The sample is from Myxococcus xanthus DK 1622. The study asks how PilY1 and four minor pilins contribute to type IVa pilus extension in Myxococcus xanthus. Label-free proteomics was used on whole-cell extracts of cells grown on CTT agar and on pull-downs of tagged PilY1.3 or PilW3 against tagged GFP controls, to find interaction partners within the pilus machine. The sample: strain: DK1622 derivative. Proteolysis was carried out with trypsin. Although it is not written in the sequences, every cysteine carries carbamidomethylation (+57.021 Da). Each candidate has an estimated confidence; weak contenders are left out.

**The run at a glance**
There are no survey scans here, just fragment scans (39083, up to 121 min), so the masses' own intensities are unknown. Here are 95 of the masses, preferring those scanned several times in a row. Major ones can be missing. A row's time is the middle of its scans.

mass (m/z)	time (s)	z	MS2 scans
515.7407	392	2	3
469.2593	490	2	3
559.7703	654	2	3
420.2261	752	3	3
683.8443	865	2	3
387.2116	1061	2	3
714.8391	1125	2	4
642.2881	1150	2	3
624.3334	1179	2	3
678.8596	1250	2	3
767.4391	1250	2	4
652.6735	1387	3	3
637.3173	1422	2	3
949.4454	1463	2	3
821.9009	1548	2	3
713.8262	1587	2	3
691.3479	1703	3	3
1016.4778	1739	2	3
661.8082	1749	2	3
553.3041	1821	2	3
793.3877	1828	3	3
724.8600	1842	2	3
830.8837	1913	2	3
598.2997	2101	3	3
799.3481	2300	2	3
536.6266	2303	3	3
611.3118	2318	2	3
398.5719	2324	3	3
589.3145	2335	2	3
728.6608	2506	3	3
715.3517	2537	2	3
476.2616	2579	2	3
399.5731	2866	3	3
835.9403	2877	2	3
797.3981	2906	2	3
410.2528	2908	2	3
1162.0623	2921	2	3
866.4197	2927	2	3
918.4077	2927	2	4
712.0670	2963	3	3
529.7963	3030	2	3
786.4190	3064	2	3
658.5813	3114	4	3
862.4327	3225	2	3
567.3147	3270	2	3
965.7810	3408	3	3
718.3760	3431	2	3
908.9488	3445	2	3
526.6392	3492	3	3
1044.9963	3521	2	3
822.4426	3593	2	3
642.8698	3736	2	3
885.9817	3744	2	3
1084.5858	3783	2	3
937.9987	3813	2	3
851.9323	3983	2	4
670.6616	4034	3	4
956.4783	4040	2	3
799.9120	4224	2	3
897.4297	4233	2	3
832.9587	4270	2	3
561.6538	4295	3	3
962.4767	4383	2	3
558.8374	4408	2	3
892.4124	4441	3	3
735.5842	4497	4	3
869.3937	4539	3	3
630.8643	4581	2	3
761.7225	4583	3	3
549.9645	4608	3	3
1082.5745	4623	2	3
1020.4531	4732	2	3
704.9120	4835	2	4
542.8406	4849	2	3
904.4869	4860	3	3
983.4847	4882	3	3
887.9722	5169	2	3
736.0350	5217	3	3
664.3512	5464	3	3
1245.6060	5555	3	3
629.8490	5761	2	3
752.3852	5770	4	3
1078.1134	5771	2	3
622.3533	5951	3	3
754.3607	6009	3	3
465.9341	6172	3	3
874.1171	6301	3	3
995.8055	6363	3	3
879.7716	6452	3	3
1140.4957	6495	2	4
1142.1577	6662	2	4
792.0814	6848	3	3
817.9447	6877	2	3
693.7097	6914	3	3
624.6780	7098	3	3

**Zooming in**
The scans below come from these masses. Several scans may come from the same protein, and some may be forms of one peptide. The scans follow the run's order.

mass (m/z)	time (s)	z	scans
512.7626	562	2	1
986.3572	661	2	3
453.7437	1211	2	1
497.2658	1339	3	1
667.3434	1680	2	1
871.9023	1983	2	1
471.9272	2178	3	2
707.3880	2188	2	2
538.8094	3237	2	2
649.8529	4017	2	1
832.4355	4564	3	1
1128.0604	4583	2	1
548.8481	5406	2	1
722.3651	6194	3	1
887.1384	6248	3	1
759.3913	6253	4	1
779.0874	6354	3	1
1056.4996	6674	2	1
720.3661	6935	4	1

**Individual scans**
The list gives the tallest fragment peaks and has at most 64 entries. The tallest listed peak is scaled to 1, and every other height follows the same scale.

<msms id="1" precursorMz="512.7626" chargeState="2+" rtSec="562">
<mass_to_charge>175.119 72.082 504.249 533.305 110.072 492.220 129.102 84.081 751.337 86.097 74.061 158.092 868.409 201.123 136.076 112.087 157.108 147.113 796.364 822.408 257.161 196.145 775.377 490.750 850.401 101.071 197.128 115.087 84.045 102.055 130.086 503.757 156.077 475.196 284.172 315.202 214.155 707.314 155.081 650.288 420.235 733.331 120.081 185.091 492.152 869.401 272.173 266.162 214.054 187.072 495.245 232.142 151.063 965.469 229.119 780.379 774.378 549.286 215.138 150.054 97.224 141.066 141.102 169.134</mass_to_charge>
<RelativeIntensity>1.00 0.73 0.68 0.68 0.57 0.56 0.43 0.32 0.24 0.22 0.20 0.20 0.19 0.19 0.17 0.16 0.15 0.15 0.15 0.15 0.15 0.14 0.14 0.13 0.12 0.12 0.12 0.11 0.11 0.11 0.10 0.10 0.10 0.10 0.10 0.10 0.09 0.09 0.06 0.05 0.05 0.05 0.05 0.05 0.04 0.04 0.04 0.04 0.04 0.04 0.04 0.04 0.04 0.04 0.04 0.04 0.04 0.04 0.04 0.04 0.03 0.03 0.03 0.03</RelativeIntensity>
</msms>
Assignments: 175.119 -> y1 +R, 533.305 -> y5, 868.409 -> y8 +GYD, 492.220 -> b4, 650.288 -> b6 +AS, 751.337 -> b7 +T, 850.401 -> b8 +V, 157.108 -> y1-H2O, 158.092 -> y1-NH3, 257.161 -> y2-NH3, 475.196 -> b4-NH3, 733.331 -> b7-H2O, 822.408 -> a8, 503.757 -> parent-H2O(2+), 504.249 -> parent-NH3(2+), 187.072 -> int(DA), 201.123 -> int(TV), 72.082 -> V immonium, 74.061 -> T immonium, 112.087 -> R-NH3 immonium, 136.076 -> Y immonium
Match: RGYDASTVR
Reliability: 0.99
From: Sigma-54 dependent transcriptional regulator, Fis family (MXAN_3095, Q1D7S5)

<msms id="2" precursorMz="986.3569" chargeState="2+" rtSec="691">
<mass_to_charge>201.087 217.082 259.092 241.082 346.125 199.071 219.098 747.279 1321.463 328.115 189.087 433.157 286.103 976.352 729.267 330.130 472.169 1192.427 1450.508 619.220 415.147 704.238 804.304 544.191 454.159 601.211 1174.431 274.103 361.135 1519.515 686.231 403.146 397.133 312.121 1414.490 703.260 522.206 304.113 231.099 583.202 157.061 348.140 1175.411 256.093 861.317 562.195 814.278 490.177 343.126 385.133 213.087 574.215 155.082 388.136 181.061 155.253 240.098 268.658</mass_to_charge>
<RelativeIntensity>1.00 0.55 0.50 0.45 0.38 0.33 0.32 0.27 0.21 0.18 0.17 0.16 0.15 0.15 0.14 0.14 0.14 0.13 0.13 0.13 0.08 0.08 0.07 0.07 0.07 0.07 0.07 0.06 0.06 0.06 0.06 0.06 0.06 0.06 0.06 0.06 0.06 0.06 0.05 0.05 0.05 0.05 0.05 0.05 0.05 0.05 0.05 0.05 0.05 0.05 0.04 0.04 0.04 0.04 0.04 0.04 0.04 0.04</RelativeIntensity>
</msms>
Assignments: 219.098 -> y2 +EA, 348.140 -> y3 +E, 522.206 -> y5 +SS, 217.082 -> b2 +SE, 274.103 -> b3 +G, 361.135 -> b4 +S, 490.177 -> b5 +E, 619.220 -> b6 +E, 747.279 -> b7 +Q, 804.304 -> b8 +G, 861.317 -> b9 +G, 976.352 -> b10 +D, 1192.427 -> b12 +SE, 1321.463 -> b13 +E, 1450.508 -> b14 +E, 201.087 -> y2-H2O, 330.130 -> y3-H2O, 199.071 -> b2-H2O, 256.093 -> b3-H2O, 343.126 -> b4-H2O, 472.169 -> b5-H2O, 601.211 -> b6-H2O, 729.267 -> b7-H2O, 1519.515 -> b15-H2O, 189.087 -> a2, 231.099 -> int(EE-CO), 241.082 -> int(EE-H2O), 259.092 -> int(EE), 286.103 -> int(ESS-H2O), 304.113 -> int(ESS), 328.115 -> int(SEE-H2O), 346.125 -> int(SEE), 388.136 -> int(EEE), 403.146 -> int(EGSE), 433.157 -> int(EESS)
Match: SEGSEEQGGDSEEESSEEA
Reliability: 0.99
From: Small ribosomal subunit protein bS6 (rpsF, Q1D291)

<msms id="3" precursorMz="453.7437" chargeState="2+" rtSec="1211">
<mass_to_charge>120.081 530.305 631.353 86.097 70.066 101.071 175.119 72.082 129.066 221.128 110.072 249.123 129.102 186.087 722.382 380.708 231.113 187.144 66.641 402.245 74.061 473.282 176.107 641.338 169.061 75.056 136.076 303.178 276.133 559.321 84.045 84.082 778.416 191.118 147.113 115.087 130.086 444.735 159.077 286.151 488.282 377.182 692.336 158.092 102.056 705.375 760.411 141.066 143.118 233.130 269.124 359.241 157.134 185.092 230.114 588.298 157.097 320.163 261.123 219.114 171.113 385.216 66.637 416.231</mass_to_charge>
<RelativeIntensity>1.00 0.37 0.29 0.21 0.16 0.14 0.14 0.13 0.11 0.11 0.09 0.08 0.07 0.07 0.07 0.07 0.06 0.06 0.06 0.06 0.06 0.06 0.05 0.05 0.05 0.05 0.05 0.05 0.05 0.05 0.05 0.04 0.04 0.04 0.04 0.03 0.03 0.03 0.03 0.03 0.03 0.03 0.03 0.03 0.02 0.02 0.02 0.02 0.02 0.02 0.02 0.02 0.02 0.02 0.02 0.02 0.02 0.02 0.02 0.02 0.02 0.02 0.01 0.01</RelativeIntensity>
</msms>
Assignments: 175.119 -> y1 +R, 303.178 -> y2 +Q, 402.245 -> y3 +V, 473.282 -> y4 +A, 530.305 -> y5 +G, 631.353 -> y6 +T, 778.416 -> y7 +F, 129.066 -> b2 +GA, 276.133 -> b3 +F, 377.182 -> b4 +T, 158.092 -> y1-NH3, 286.151 -> y2-NH3, 385.216 -> y3-NH3, 760.411 -> y7-H2O, 380.708 -> y7-H2O(2+), 416.231 -> y8-H2O(2+), 101.071 -> a2, 444.735 -> parent-H2O(2+), 141.066 -> int(TG-H2O), 143.118 -> int(AV-CO), 159.077 -> int(TG), 171.113 -> int(AV), 191.118 -> int(AF-CO), 219.114 -> int(AF), 221.128 -> int(FT-CO), 230.114 -> int(TGA), 231.113 -> int(FT-H2O), 249.123 -> int(FT), 320.163 -> int(AFT), 72.082 -> V immonium, 74.061 -> T immonium, 84.045 -> Q-NH3 immonium, 120.081 -> F immonium
Match: GAFTGAVQR
Reliability: 0.99
From: Sigma-54 dependent transcriptional regulator, Fis family (MXAN_3095, Q1D7S5)
Likely interfering peptide: GQYAEALR/2 at m/z 454.24, with 186.087 -> b2, 359.241 -> y3, 488.282 -> y4, 559.321 -> y5, 722.382 -> y6

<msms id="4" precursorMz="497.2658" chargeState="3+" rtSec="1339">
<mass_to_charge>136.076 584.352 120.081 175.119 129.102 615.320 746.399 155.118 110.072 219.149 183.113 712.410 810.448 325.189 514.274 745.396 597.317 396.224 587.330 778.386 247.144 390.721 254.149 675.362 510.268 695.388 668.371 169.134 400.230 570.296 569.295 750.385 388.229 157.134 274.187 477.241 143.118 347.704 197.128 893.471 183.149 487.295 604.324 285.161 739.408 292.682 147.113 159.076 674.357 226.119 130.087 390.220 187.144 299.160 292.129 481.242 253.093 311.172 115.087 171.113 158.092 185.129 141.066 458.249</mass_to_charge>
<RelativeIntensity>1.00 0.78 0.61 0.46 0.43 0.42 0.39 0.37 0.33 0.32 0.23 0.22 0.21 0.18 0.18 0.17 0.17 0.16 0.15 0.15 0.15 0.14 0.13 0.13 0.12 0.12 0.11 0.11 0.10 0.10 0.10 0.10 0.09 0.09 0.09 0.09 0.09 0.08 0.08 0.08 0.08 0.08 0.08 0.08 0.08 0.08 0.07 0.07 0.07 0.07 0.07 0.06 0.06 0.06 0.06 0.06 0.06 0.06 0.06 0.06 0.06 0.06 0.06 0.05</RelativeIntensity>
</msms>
Assignments: 175.119 -> y1 +R, 274.187 -> y2 +V, 388.229 -> y3 +N, 487.295 -> y4 +V, 584.352 -> y5 +P, 292.682 -> y5(2+), 712.410 -> y6 +Q, 400.230 -> b4, 514.274 -> b5 +N, 615.320 -> b6 +T, 778.386 -> b7 +Y, 158.092 -> y1-NH3, 695.388 -> y6-NH3, 120.081 -> b2-NH3(2+), 299.160 -> b6-H2O(2+), 587.330 -> a6, 750.385 -> a7, 745.396 -> parent(2+), 169.134 -> int(PV-CO), 197.128 -> int(PV), 226.119 -> int(QP), 292.129 -> int(YQ), 311.172 -> int(PVN), 325.189 -> int(QPV), 136.076 -> Y immonium
Match: RVGSNTYQPVNVR
Reliability: 0.99
From: Sigma-54 dependent transcriptional regulator, Fis family (MXAN_3095, Q1D7S5)

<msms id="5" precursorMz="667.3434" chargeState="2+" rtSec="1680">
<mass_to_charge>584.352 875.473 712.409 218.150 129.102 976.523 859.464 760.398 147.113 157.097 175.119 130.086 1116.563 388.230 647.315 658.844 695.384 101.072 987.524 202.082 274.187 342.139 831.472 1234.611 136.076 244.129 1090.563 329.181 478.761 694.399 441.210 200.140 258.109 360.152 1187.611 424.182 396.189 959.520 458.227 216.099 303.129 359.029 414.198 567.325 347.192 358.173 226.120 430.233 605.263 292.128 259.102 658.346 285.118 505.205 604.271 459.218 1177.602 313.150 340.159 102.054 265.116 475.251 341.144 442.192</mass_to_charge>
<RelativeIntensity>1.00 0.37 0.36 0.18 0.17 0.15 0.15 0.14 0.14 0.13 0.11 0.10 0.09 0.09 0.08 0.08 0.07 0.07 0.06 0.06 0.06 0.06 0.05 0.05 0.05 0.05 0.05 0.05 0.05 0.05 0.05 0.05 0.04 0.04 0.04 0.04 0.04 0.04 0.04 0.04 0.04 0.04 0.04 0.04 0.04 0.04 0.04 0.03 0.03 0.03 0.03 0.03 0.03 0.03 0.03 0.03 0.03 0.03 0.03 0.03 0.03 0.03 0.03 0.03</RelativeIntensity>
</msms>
Compared with scan 4, the neutral mass is about 156.10 Da lighter. Recurring here: that scan's y1, y2, y3, y5 and y6. Moved by the same mass: scan 4's b4 to 244.129 (b3 here), b5 to 358.173 (b4 here), b6 to 459.218 (b5 here).
Assignments: 175.119 -> y1 +R, 274.187 -> y2 +V, 388.230 -> y3 +N, 584.352 -> y5 +PV, 712.409 -> y6 +Q, 875.473 -> y7 +Y, 976.523 -> y8 +T, 1090.563 -> y9 +N, 1177.602 -> y10 +S, 1234.611 -> y11 +G, 157.097 -> b2 +VG, 244.129 -> b3 +S, 358.173 -> b4 +N, 459.218 -> b5 +T, 567.325 -> y5-NH3, 695.384 -> y6-NH3, 226.120 -> b3-H2O, 340.159 -> b4-H2O, 341.144 -> b4-NH3, 441.210 -> b5-H2O, 442.192 -> b5-NH3, 604.271 -> b6-H2O, 605.263 -> b6-NH3, 129.102 -> a2, 658.346 -> parent-H2O(2+), 202.082 -> int(SN), 216.099 -> int(NT), 259.102 -> int(GSN), 265.116 -> int(TY), 285.118 -> int(SNT-H2O), 292.128 -> int(YQ), 303.129 -> int(SNT), 360.152 -> int(GSNT), 101.072 -> Q immonium, 136.076 -> Y immonium
Match: VGSNTYQPVNVR
Reliability: 0.90
From: Sigma-54 dependent transcriptional regulator, Fis family (MXAN_3095, Q1D7S5)
Likely interfering peptide: RYTPELVQEAK/2 at m/z 667.36, with 147.113 -> y1, 218.150 -> y2, 347.192 -> y3, 475.251 -> y4, 647.315 -> b5, 760.398 -> b6, 859.464 -> b7, 987.524 -> b8, 1116.563 -> b9, 1187.611 -> b10

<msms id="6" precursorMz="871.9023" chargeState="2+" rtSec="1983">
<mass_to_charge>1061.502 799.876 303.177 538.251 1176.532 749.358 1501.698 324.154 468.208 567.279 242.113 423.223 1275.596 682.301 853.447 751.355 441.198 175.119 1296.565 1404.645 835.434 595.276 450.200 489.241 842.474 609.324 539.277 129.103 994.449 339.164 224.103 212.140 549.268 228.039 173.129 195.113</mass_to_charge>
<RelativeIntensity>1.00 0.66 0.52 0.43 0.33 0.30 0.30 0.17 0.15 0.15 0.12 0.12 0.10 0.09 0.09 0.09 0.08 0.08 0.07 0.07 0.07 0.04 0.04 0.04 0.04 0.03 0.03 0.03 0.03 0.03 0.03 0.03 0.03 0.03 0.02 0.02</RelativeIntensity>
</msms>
Assignments: 175.119 -> y1 +R, 303.177 -> y2 +Q, 489.241 -> y4 +AD, 749.358 -> y6 +PY, 1061.502 -> y9 +PSQ, 1176.532 -> y10 +D, 1275.596 -> y11 +V, 1404.645 -> y12 +E, 1501.698 -> y13 +P, 751.355 -> y13(2+), 799.876 -> y14(2+) +P, 242.113 -> b3 +SGP, 339.164 -> b4 +P, 468.208 -> b5 +E, 567.279 -> b6 +V, 682.301 -> b7 +D, 994.449 -> b10 +PSQ, 224.103 -> b3-H2O, 450.200 -> b5-H2O, 549.268 -> b6-H2O, 195.113 -> int(PP), 324.154 -> int(PPE), 423.223 -> int(PPEV), 441.198 -> int(PEVD), 538.251 -> int(PPEVD)
Match: SGPPEVDPSQPYADQR
Reliability: 0.99
From: Sigma-54 dependent transcriptional regulator, Fis family (MXAN_3095, Q1D7S5)

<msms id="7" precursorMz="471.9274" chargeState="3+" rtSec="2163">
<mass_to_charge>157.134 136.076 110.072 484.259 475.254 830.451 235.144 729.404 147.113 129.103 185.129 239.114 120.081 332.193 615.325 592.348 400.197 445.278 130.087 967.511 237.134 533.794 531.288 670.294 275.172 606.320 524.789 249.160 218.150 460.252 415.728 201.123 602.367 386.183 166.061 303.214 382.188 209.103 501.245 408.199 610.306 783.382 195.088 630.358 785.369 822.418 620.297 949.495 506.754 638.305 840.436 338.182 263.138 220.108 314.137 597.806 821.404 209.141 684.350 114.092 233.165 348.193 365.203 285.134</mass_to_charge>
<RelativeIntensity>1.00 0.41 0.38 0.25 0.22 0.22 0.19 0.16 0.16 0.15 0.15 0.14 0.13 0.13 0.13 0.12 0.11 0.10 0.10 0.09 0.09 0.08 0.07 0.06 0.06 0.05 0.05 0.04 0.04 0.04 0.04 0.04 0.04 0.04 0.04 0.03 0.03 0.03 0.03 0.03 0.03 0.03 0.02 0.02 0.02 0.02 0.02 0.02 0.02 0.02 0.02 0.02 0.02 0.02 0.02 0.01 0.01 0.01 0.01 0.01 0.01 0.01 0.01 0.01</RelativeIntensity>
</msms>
Assignments: 147.113 -> y1 +K, 218.150 -> y2 +A, 275.172 -> y3 +G, 332.193 -> y4 +G, 445.278 -> y5 +L, 592.348 -> y6 +F, 729.404 -> y7 +H, 365.203 -> y7(2+), 830.451 -> y8 +T, 415.728 -> y8(2+), 967.511 -> y9 +H, 484.259 -> y9(2+), 533.794 -> y10(2+) +V, 615.325 -> y11(2+) +Y, 185.129 -> b2 +AI, 348.193 -> b3 +Y, 822.418 -> b7, 129.103 -> y1-H2O, 130.087 -> y1-NH3, 201.123 -> y2-NH3, 949.495 -> y9-H2O, 475.254 -> y9-H2O(2+), 524.789 -> y10-H2O(2+), 606.320 -> y11-H2O(2+), 157.134 -> a2, 209.141 -> int(VH-CO), 235.144 -> int(YV-CO), 237.134 -> int(VH), 239.114 -> int(HT), 263.138 -> int(YV), 285.134 -> int(HF), 338.182 -> int(VHT), 386.183 -> int(THF), 400.197 -> int(YVH), 501.245 -> int(YVHT), 110.072 -> H immonium, 120.081 -> F immonium, 136.076 -> Y immonium
Match: AIYVHTHFLGGAK
Reliability: 0.99
From: Small ribosomal subunit protein bS6 (rpsF, Q1D291)
Likely interfering peptide: HAAQFDLVAGQAGK/3 at m/z 471.58, with 209.103 -> b2, 408.199 -> b4, 460.252 -> y5, 531.288 -> y6, 630.358 -> y7, 670.294 -> b6, 783.382 -> b7

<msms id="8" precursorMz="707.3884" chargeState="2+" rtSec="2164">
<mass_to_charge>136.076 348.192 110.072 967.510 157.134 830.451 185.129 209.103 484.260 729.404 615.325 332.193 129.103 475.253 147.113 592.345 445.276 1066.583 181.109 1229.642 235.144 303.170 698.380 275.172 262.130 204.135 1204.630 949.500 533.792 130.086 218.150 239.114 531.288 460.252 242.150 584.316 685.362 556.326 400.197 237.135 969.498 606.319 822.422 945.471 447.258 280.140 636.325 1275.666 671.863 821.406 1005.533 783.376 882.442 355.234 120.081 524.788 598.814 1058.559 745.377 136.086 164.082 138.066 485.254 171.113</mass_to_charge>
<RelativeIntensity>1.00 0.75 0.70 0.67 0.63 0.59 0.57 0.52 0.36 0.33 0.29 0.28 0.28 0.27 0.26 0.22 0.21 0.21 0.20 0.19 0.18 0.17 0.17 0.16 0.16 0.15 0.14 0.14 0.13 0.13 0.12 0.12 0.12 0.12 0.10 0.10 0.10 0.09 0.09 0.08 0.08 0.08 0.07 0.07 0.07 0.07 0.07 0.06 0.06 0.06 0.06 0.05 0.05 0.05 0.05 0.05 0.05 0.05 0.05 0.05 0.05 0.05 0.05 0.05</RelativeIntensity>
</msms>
Same neutral mass as scan 7, at another charge and at about the same time. Recurring here: that scan's y5, y6, y7, y8, y9, y9(2+), y10(2+) and y11(2+).
Assignments: 147.113 -> y1 +K, 218.150 -> y2 +A, 275.172 -> y3 +G, 332.193 -> y4 +G, 445.276 -> y5 +L, 592.345 -> y6 +F, 729.404 -> y7 +H, 830.451 -> y8 +T, 967.510 -> y9 +H, 484.260 -> y9(2+), 1066.583 -> y10 +V, 533.792 -> y10(2+), 1229.642 -> y11 +Y, 615.325 -> y11(2+), 671.863 -> y12(2+) +I, 185.129 -> b2 +AI, 348.192 -> b3 +Y, 447.258 -> b4 +V, 584.316 -> b5 +H, 685.362 -> b6 +T, 822.422 -> b7 +H, 969.498 -> b8 +F, 485.254 -> b8(2+), 598.814 -> b11(2+) +LGG, 129.103 -> y1-H2O, 130.086 -> y1-NH3, 949.500 -> y9-H2O, 475.253 -> y9-H2O(2+), 524.788 -> y10-H2O(2+), 606.319 -> y11-H2O(2+), 157.134 -> a2, 556.326 -> a5, 698.380 -> parent-H2O(2+), 171.113 -> int(LG), 237.135 -> int(VH), 239.114 -> int(HT), 400.197 -> int(YVH), 110.072 -> H immonium, 120.081 -> F immonium, 136.076 -> Y immonium
Match: AIYVHTHFLGGAK
Reliability: 0.99
From: Small ribosomal subunit protein bS6 (rpsF, Q1D291)
Likely interfering peptide: HAAQFDLVAGQAGK/2 at m/z 706.87, with 204.135 -> y2, 209.103 -> b2, 280.140 -> b3, 460.252 -> y5, 531.288 -> y6, 783.376 -> b7, 882.442 -> b8, 1005.533 -> y10, 1204.630 -> y12, 1275.666 -> y13

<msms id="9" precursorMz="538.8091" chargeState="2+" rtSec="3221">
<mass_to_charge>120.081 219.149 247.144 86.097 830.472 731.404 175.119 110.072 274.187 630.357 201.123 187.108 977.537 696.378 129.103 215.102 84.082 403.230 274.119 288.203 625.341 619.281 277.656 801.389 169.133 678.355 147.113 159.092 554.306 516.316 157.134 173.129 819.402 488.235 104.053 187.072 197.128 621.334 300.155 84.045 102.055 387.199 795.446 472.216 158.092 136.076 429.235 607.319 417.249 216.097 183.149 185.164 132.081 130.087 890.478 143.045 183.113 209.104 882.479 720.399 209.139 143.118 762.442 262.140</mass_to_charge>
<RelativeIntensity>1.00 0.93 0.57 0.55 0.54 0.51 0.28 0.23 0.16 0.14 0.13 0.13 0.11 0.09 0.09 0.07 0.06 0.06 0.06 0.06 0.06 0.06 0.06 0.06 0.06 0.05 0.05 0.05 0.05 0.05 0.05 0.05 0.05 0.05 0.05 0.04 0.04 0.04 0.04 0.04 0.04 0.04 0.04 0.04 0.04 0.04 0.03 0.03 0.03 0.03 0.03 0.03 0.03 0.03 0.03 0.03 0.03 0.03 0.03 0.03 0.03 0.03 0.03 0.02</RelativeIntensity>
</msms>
Assignments: 175.119 -> y1 +R, 274.187 -> y2 +V, 403.230 -> y3 +E, 516.316 -> y4 +L, 630.357 -> y5 +N, 731.404 -> y6 +T, 830.472 -> y7 +V, 977.537 -> y8 +F, 247.144 -> b2 +VF, 158.092 -> y1-NH3, 219.149 -> a2, 173.129 -> int(VT-CO), 183.113 -> int(VT-H2O), 201.123 -> int(VT), 216.097 -> int(TN), 84.045 -> E-H2O immonium, 86.097 -> L/I immonium, 102.055 -> E immonium, 120.081 -> F immonium
Match: VFVTNLEVR
Reliability: 0.99
From: Uncharacterized protein (MXAN_2522, Q1D9D2)

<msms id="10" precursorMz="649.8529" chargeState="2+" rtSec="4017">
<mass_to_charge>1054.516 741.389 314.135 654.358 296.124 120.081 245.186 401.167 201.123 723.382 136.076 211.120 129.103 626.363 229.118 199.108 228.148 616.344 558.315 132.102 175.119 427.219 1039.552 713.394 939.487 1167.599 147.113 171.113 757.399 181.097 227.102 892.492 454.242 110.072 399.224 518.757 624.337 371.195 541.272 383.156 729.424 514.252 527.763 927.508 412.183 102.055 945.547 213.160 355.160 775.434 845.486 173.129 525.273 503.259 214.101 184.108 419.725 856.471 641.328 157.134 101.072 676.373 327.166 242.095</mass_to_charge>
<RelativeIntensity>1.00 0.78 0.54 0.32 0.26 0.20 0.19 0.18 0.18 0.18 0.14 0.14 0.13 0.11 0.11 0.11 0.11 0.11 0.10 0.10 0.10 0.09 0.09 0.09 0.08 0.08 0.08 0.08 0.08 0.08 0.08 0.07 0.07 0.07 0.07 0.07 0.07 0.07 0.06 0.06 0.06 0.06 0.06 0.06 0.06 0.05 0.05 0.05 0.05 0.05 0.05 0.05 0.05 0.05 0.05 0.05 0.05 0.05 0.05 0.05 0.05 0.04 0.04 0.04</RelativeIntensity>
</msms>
Assignments: 132.102 -> y1 +L, 245.186 -> y2 +L, 558.315 -> y5 +PTD, 228.148 -> b2 +AR, 454.242 -> b4 +PE, 541.272 -> b5 +S, 654.358 -> b6 +I, 741.389 -> b7 +S, 371.195 -> b7(2+), 419.725 -> b8(2+) +P, 939.487 -> b9 +T, 1054.516 -> b10 +D, 527.763 -> b10(2+), 1167.599 -> b11 +L, 211.120 -> b2-NH3, 723.382 -> b7-H2O, 518.757 -> b10-H2O(2+), 626.363 -> a6, 713.394 -> a7, 171.113 -> int(PT-CO), 173.129 -> int(SI-CO), 181.097 -> int(PT-H2O), 199.108 -> int(PT), 201.123 -> int(SI), 227.102 -> int(PE), 229.118 -> int(DL), 296.124 -> int(PES-H2O), 314.135 -> int(PES), 399.224 -> int(ISPT), 401.167 -> int(SPTD), 427.219 -> int(PESI), 514.252 -> int(PESIS), 102.055 -> E immonium
Match: ARPESISPTDLL
Reliability: 0.99
From: Uncharacterized protein (MXAN_2522, Q1D9D2)

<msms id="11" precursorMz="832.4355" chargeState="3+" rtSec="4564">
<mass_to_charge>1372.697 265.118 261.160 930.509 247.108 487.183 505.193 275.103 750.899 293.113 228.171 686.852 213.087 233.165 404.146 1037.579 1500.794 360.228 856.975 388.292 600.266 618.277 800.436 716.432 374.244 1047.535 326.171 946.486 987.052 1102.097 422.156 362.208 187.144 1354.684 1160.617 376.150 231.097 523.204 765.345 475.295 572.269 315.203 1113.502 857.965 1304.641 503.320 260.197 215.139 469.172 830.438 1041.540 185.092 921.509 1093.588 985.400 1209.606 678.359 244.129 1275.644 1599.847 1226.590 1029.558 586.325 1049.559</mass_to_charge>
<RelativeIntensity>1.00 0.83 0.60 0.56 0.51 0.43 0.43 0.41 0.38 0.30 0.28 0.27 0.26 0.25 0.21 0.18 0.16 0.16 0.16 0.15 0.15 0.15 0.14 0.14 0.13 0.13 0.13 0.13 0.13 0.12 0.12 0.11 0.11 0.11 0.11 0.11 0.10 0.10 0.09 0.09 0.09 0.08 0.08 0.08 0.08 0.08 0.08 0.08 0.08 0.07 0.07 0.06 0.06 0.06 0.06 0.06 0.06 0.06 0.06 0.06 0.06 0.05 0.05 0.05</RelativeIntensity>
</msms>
Assignments: 260.197 -> y2 +LK, 388.292 -> y3 +K, 503.320 -> y4 +D, 716.432 -> y6 +NV, 946.486 -> y8 +DD, 1047.535 -> y9 +T, 1160.617 -> y10 +L, 1275.644 -> y11 +D, 1372.697 -> y12 +P, 686.852 -> y12(2+), 1500.794 -> y13 +K, 750.899 -> y13(2+), 1599.847 -> y14 +V, 800.436 -> y14(2+), 856.975 -> y15(2+) +L, 930.509 -> y16(2+) +F, 987.052 -> y17(2+) +I, 1037.579 -> y18(2+) +T, 1102.097 -> y19(2+) +E, 293.113 -> b2 +EY, 422.156 -> b3 +E, 523.204 -> b4 +T, 1354.684 -> y12-H2O, 921.509 -> y16-H2O(2+), 1093.588 -> y19-NH3(2+), 275.103 -> b2-H2O, 404.146 -> b3-H2O, 505.193 -> b4-H2O, 618.277 -> b5-H2O, 765.345 -> b6-H2O, 265.118 -> a2, 185.092 -> int(PD-CO), 187.144 -> int(TI-CO), 213.087 -> int(PD), 215.139 -> int(TI), 228.171 -> int(VK), 231.097 -> int(ET), 233.165 -> int(IF-CO), 244.129 -> int(DK), 261.160 -> int(IF), 326.171 -> int(PDL), 360.228 -> int(FLV), 362.208 -> int(TIF), 374.244 -> int(IFL), 475.295 -> int(TIFL)
Match: EYETIFLVKPDLTDDNVDKLK
Reliability: 0.99
From: Small ribosomal subunit protein bS6 (rpsF, Q1D291)

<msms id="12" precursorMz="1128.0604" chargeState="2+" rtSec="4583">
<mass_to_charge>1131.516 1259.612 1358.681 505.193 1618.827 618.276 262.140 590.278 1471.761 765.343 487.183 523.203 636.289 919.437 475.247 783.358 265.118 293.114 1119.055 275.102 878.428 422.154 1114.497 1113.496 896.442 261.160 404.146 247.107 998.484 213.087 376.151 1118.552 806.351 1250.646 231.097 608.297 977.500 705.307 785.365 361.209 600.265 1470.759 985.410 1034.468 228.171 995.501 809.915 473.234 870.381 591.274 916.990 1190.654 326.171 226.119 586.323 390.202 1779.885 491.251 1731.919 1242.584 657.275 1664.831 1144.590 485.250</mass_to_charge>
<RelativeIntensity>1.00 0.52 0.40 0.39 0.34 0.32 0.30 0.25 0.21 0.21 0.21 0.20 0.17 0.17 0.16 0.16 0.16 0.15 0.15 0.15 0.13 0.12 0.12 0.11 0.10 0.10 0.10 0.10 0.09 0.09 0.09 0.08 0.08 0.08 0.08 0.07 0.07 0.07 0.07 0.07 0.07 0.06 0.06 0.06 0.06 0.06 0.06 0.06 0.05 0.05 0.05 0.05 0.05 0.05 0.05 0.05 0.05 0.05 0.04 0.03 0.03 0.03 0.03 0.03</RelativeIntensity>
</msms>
Assignments: 262.140 -> y2 +DK, 361.209 -> y3 +V, 475.247 -> y4 +N, 590.278 -> y5 +D, 705.307 -> y6 +D, 806.351 -> y7 +T, 919.437 -> y8 +L, 1034.468 -> y9 +D, 1131.516 -> y10 +P, 1259.612 -> y11 +K, 1358.681 -> y12 +V, 1471.761 -> y13 +L, 1618.827 -> y14 +F, 809.915 -> y14(2+), 1731.919 -> y15 +I, 916.990 -> y16(2+) +T, 293.114 -> b2 +EY, 422.154 -> b3 +E, 523.203 -> b4 +T, 636.289 -> b5 +I, 783.358 -> b6 +F, 896.442 -> b7 +L, 995.501 -> b8 +V, 1664.831 -> b14, 1779.885 -> b15 +D, 1113.496 -> y10-H2O, 1114.497 -> y10-NH3, 1242.584 -> y11-NH3, 275.102 -> b2-H2O, 404.146 -> b3-H2O, 505.193 -> b4-H2O, 618.276 -> b5-H2O, 765.343 -> b6-H2O, 878.428 -> b7-H2O, 977.500 -> b8-H2O, 265.118 -> a2, 608.297 -> a5, 1118.552 -> parent-H2O(2+), 1119.055 -> parent-NH3(2+), 213.087 -> int(PD), 228.171 -> int(VK), 231.097 -> int(ET), 261.160 -> int(IF), 326.171 -> int(PDL), 491.251 -> int(ETIF), 657.275 -> int(PDLTDD)
Match: EYETIFLVKPDLTDDNVDK as its M+1 isotope
Reliability: 0.99
From: Small ribosomal subunit protein bS6 (rpsF, Q1D291)

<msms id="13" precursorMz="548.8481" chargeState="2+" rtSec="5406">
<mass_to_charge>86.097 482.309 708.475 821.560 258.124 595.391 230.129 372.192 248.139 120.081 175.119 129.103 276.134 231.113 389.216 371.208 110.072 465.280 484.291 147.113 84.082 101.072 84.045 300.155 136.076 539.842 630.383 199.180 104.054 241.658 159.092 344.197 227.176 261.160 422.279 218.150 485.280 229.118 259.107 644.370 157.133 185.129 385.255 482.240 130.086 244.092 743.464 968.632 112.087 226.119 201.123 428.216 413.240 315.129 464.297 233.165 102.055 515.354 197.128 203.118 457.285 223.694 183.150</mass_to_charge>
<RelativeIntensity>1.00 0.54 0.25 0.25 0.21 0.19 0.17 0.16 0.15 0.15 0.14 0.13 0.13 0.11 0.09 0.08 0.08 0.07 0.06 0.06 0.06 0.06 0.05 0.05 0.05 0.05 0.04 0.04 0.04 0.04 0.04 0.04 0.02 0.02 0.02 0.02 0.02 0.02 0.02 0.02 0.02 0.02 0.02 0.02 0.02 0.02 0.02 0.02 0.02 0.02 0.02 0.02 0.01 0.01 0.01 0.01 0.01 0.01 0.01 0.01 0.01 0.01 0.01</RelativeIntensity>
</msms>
Assignments: 175.119 -> y1 +R, 385.255 -> y3 +PL, 482.309 -> y4 +P, 241.658 -> y4(2+), 595.391 -> y5 +L, 708.475 -> y6 +L, 821.560 -> y7 +I, 968.632 -> y8 +F, 276.134 -> b2 +QF, 389.216 -> b3 +I, 464.297 -> y4-H2O, 465.280 -> y4-NH3, 258.124 -> b2-H2O, 259.107 -> b2-NH3, 371.208 -> b3-H2O, 372.192 -> b3-NH3, 484.291 -> b4-H2O, 485.280 -> b4-NH3, 101.072 -> a1, 248.139 -> a2, 539.842 -> parent-H2O(2+), 199.180 -> int(IL-CO), 227.176 -> int(IL), 233.165 -> int(FI-CO), 261.160 -> int(FI), 84.045 -> Q-NH3 immonium, 86.097 -> L/I immonium, 112.087 -> R-NH3 immonium, 120.081 -> F immonium
Match: QFILLPPLR
Reliability: 0.99
From: a variant or close relative of Sigma-54 dependent transcriptional regulator, Fis family (MXAN_3095, Q1D7S5)
Likely interfering peptide: IADQISDGVLDAIIAK/3 at m/z 547.97, with 147.113 -> y1, 185.129 -> b2, 218.150 -> y2, 300.155 -> b3, 428.216 -> b4, 515.354 -> y5, 630.383 -> y6, 743.464 -> y7

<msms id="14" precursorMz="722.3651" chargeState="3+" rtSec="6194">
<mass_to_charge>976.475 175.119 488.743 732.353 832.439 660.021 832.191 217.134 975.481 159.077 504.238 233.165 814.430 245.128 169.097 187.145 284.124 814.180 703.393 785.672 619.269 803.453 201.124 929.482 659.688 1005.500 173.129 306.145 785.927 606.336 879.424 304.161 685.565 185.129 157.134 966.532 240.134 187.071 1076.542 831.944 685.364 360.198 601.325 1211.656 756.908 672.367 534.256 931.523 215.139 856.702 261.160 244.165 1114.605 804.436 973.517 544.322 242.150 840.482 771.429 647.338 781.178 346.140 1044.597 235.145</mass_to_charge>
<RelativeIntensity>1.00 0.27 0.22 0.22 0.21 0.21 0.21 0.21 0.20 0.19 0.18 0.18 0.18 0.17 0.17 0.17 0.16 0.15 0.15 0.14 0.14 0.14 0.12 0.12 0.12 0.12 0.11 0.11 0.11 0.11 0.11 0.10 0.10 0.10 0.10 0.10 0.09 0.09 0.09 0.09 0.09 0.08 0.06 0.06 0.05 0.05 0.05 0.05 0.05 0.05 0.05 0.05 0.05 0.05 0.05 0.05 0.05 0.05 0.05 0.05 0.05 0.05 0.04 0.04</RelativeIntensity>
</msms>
Assignments: no ion series assigned
Match: no peptide assigned

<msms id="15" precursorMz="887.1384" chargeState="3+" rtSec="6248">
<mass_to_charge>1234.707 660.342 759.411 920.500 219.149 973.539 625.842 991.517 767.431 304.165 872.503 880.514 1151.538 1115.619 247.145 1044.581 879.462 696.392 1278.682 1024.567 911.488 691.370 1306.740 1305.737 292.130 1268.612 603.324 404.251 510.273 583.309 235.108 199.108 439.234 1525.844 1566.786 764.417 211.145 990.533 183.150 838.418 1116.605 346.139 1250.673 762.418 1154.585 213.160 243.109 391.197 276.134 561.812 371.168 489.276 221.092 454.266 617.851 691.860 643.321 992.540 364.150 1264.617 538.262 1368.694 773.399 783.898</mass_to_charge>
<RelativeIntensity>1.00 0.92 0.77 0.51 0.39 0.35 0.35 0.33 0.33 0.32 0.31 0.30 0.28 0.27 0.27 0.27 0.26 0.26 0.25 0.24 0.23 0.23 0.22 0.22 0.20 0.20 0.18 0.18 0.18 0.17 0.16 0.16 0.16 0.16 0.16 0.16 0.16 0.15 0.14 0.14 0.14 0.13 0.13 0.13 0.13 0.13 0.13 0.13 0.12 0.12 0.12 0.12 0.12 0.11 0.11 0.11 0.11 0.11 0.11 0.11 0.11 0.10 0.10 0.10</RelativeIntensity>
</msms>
Assignments: 489.276 -> y4, 603.324 -> y5 +N, 660.342 -> y6 +G, 759.411 -> y7 +V, 872.503 -> y8 +L, 973.539 -> y9 +T, 1044.581 -> y10 +A, 1115.619 -> y11 +A, 1278.682 -> y12 +Y, 454.266 -> b5, 583.309 -> b6 +E, 696.392 -> b7 +L, 767.431 -> b8 +A, 880.514 -> b9 +I, 1250.673 -> b12 +NQQ, 643.321 -> y6-NH3, 371.168 -> int(NQQ)
Match: APTLAELAINQQMYAATLVGNSNLR
Reliability: 0.99
From: TonB dependent receptor (MXAN_4559, Q1D3P6)
Likely interfering peptide: VDTGCIVAFQPTVDYDIQMVSGIK/3 at m/z 886.10, with 404.251 -> y4, 762.418 -> y7, 990.533 -> y9, 1268.612 -> y11

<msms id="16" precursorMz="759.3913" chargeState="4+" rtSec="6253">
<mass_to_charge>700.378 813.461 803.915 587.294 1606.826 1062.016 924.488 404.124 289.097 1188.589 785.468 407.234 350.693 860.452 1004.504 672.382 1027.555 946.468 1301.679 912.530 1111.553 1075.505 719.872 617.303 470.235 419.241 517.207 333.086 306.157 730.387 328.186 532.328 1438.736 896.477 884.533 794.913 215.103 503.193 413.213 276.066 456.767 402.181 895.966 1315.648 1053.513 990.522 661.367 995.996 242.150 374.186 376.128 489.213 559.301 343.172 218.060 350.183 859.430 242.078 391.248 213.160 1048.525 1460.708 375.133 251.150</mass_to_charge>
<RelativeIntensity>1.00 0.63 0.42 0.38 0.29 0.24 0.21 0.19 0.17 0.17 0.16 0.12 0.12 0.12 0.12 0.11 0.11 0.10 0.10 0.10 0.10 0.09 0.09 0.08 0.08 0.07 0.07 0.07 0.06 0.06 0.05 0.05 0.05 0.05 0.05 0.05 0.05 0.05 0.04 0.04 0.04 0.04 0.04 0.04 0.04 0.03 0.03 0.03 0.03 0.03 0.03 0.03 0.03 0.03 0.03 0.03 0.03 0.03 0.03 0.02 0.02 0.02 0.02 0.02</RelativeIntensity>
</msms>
Assignments: 413.213 -> y3 +HEK, 470.235 -> y4 +G, 617.303 -> y5 +F, 730.387 -> y6 +L, 859.430 -> y7 +E, 946.468 -> y8 +S, 1075.505 -> y9 +E, 1188.589 -> y10 +L, 1301.679 -> y11 +L, 1438.736 -> y12 +H, 719.872 -> y12(2+), 1606.826 -> y14 +PA, 803.915 -> y14(2+), 860.452 -> y15(2+) +I, 895.966 -> y16(2+) +A, 924.488 -> y17(2+) +G, 1004.504 -> y18(2+) +C, 1062.016 -> y19(2+) +D, 1111.553 -> y20(2+) +V, 343.172 -> b3 +RDA, 587.294 -> b5 +PF, 700.378 -> b6 +L, 350.693 -> b6(2+), 813.461 -> b7 +I, 407.234 -> b7(2+), 912.530 -> b8 +V, 456.767 -> b8(2+), 1027.555 -> b9 +D, 1315.648 -> b12 +CGA, 794.913 -> y14-H2O(2+), 995.996 -> y18-NH3(2+), 1053.513 -> y19-NH3(2+), 559.301 -> a5, 672.382 -> a6, 785.468 -> a7, 884.533 -> a8, 213.160 -> int(IV), 215.103 -> int(VD), 218.060 -> int(CG), 242.150 -> int(GAI), 251.150 -> int(HL), 276.066 -> int(DC), 289.097 -> int(CGA), 306.157 -> int(PAH), 328.186 -> int(IVD), 333.086 -> int(DCG), 375.133 -> int(VDC), 402.181 -> int(CGAI), 404.124 -> int(DCGA), 419.241 -> int(IPAH), 661.367 -> int(PAHLLE)
Match: RDAPFLIVDCGAIPAHLLESELFGHEK
Reliability: 0.99
From: Sigma-54 dependent transcriptional regulator, Fis family (MXAN_3095, Q1D7S5)

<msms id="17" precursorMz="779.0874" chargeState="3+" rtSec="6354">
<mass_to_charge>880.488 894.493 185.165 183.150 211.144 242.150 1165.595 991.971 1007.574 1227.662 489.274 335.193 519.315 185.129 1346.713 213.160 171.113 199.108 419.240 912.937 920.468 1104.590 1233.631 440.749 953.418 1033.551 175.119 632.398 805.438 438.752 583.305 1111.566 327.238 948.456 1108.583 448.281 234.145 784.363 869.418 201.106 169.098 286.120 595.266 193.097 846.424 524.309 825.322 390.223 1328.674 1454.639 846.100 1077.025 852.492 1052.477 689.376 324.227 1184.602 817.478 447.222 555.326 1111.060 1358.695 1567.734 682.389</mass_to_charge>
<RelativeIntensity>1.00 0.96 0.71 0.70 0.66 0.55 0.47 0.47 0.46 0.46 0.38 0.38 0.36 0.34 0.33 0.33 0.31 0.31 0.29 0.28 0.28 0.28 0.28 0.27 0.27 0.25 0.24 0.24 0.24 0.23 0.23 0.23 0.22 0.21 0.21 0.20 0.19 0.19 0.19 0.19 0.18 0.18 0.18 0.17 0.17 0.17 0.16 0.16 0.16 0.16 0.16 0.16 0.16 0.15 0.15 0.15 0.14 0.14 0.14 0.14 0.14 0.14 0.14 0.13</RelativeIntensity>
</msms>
Assignments: 234.145 -> y2 +SK, 335.193 -> y3 +T, 448.281 -> y4 +L, 519.315 -> y5 +A, 632.398 -> y6 +L, 894.493 -> y8 +DF, 1007.574 -> y9 +L, 1227.662 -> y11 +GY, 1358.695 -> y12 +M, 199.108 -> b2 +TP, 555.326 -> b5 +SLR, 880.488 -> b8 +PVE, 440.749 -> b8(2+), 489.274 -> b9(2+) +P, 1108.583 -> b10 +M, 1165.595 -> b11 +G, 583.305 -> b11(2+), 1328.674 -> b12 +Y, 171.113 -> a2, 852.492 -> a8, 286.120 -> int(PMG), 447.222 -> int(DFLA)
Match: TPSLRPVEPMGYLDFLALTSK
Reliability: 0.99
From: UDP-N-acetylglucosamine 2-epimerase (MXAN_1101, Q1DDB2)
Likely interfering peptide: LAGLSASGILCELVKDDGTMMR/3 at m/z 779.73, with 175.119 -> y1, 185.129 -> b2, 242.150 -> b3, 595.266 -> y5, 825.322 -> y7, 953.418 -> y8, 1454.639 -> y12, 1567.734 -> y13

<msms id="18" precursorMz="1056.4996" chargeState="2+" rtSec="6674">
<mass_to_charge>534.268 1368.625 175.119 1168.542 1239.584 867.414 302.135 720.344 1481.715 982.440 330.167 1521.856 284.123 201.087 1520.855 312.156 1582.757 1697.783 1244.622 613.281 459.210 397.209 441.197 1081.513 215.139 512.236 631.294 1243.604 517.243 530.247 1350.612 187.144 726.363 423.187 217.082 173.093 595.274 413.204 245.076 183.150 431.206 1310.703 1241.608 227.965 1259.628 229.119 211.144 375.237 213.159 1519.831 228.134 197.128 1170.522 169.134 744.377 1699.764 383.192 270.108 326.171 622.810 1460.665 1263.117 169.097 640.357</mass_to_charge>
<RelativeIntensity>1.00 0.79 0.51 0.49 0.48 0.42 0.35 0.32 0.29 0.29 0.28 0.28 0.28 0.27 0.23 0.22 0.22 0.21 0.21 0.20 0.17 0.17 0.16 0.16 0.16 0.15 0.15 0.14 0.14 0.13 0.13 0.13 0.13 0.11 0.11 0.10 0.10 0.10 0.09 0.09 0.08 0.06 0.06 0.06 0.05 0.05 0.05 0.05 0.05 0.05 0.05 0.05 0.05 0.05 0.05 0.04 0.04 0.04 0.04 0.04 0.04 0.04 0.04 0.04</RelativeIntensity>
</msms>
Assignments: 175.119 -> y1 +R, 534.268 -> y4 +PFD, 720.344 -> y5 +W, 867.414 -> y6 +F, 982.440 -> y7 +D, 1081.513 -> y8 +V, 1168.542 -> y9 +S, 1239.584 -> y10 +A, 1368.625 -> y11 +E, 1481.715 -> y12 +I, 1582.757 -> y13 +T, 1697.783 -> y14 +D, 201.087 -> b2 +AE, 302.135 -> b3 +T, 530.247 -> b5 +LD, 631.294 -> b6 +T, 744.377 -> b7 +I, 517.243 -> y4-NH3, 1350.612 -> y11-H2O, 284.123 -> b3-H2O, 397.209 -> b4-H2O, 512.236 -> b5-H2O, 613.281 -> b6-H2O, 726.363 -> b7-H2O, 173.093 -> a2, 187.144 -> int(TL-CO), 197.128 -> int(TL-H2O), 215.139 -> int(TL), 217.082 -> int(DT), 229.119 -> int(LD), 312.156 -> int(TLD-H2O), 330.167 -> int(TLD), 431.206 -> int(FWP), 459.210 -> int(ETLD)
Match: AETLDTIEASVDFWPFDR
Reliability: 0.99
From: TonB dependent receptor (MXAN_4559, Q1D3P6)

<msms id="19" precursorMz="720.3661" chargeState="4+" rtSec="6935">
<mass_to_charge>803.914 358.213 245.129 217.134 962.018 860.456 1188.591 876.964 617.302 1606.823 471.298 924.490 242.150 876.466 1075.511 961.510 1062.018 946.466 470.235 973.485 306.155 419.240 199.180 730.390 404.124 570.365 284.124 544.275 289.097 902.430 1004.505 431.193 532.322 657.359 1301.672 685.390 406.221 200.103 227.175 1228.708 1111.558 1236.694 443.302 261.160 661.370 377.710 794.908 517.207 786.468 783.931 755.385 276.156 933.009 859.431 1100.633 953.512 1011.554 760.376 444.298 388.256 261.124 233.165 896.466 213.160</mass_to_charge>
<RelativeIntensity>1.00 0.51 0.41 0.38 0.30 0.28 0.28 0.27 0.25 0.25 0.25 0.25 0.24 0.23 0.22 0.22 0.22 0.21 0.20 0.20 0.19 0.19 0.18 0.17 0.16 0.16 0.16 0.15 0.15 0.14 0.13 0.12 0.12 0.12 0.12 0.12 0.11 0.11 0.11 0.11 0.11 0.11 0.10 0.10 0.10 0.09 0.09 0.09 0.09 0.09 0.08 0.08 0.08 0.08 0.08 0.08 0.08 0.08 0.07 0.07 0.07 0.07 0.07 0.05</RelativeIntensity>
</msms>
Compared with scan 16, this peptide measures about 156.10 Da lighter. Shared peaks include that scan's y11, y14, y14(2+), y15(2+), y17(2+), y18(2+), y19(2+) and y20(2+). Moved by the same mass: scan 16's b5 to 431.193 (b4 here), b6 to 544.275 (b5 here), b7 to 657.359 (b6 here).
Assignments: 276.156 -> y2 +EK, 470.235 -> y4 +GH, 617.302 -> y5 +F, 730.390 -> y6 +L, 859.431 -> y7 +E, 946.466 -> y8 +S, 1075.511 -> y9 +E, 1188.591 -> y10 +L, 1301.672 -> y11 +L, 755.385 -> y13(2+) +AH, 1606.823 -> y14 +P, 803.914 -> y14(2+), 860.456 -> y15(2+) +I, 924.490 -> y17(2+) +GA, 1004.505 -> y18(2+) +C, 1062.018 -> y19(2+) +D, 1111.558 -> y20(2+) +V, 284.124 -> b3 +DAP, 431.193 -> b4 +F, 544.275 -> b5 +L, 657.359 -> b6 +I, 794.908 -> y14-H2O(2+), 199.180 -> int(LI-CO), 213.160 -> int(IV), 217.134 -> int(PF-CO), 227.175 -> int(LI), 233.165 -> int(FL-CO), 242.150 -> int(GAI), 245.129 -> int(PF), 261.160 -> int(FL), 289.097 -> int(CGA), 306.155 -> int(PAH), 358.213 -> int(PFL), 404.124 -> int(DCGA), 419.240 -> int(IPAH), 471.298 -> int(PFLI), 532.322 -> int(PAHLL), 570.365 -> int(PFLIV), 661.370 -> int(PAHLLE), 685.390 -> int(PFLIVD)
Match: DAPFLIVDCGAIPAHLLESELFGHEK
Reliability: 0.99
From: Sigma-54 dependent transcriptional regulator, Fis family (MXAN_3095, Q1D7S5)

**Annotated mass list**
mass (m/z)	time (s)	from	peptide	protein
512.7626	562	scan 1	RGYDASTVR	Sigma-54 dependent transcriptional regulator, Fis family (Q1D7S5)
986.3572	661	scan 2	SEGSEEQGGDSEEESSEEA	rpsF
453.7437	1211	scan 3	GAFTGAVQR	Sigma-54 dependent transcriptional regulator, Fis family (Q1D7S5)
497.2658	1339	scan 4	RVGSNTYQPVNVR	Sigma-54 dependent transcriptional regulator, Fis family (Q1D7S5)
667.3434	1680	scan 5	VGSNTYQPVNVR	Sigma-54 dependent transcriptional regulator, Fis family (Q1D7S5)
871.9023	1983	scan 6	SGPPEVDPSQPYADQR	Sigma-54 dependent transcriptional regulator, Fis family (Q1D7S5)
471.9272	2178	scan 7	AIYVHTHFLGGAK	rpsF
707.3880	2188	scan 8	AIYVHTHFLGGAK	rpsF
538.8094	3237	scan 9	VFVTNLEVR	Uncharacterized protein (Q1D9D2)
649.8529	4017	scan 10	ARPESISPTDLL	Uncharacterized protein (Q1D9D2)
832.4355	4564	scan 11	EYETIFLVKPDLTDDNVDKLK	rpsF
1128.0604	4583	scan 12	EYETIFLVKPDLTDDNVDK as its M+1 isotope	rpsF
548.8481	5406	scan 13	QFILLPPLR	a variant or close relative of Sigma-54 dependent transcriptional regulator, Fis family (Q1D7S5)
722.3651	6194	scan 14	not assigned	-
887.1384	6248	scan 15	APTLAELAINQQMYAATLVGNSNLR	TonB dependent receptor (Q1D3P6)
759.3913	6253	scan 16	RDAPFLIVDCGAIPAHLLESELFGHEK	Sigma-54 dependent transcriptional regulator, Fis family (Q1D7S5)
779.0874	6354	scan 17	TPSLRPVEPMGYLDFLALTSK	UDP-N-acetylglucosamine 2-epimerase (Q1DDB2)
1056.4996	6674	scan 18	AETLDTIEASVDFWPFDR	TonB dependent receptor (Q1D3P6)
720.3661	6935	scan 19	DAPFLIVDCGAIPAHLLESELFGHEK	Sigma-54 dependent transcriptional regulator, Fis family (Q1D7S5)

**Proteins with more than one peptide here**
- Scans 1, 3, 4, 5, 6, 13, 16 and 19: 8 peptides of Sigma-54 dependent transcriptional regulator, Fis family (MXAN_3095, Q1D7S5) or of its close relatives.
- Scans 2, 7, 8, 11 and 12: 4 peptides of Small ribosomal subunit protein bS6 (rpsF, Q1D291). These scans cover residues 12-32, 67-79 and 140-158 of its 158 residues.
- Scans 9 and 10: 2 peptides of Uncharacterized protein (MXAN_2522, Q1D9D2). These scans cover residues 97-105 and 159-170 of its 170 residues.
- Scans 15 and 18: 2 peptides of TonB dependent receptor (MXAN_4559, Q1D3P6). These scans cover residues 693-735 of its 917 residues.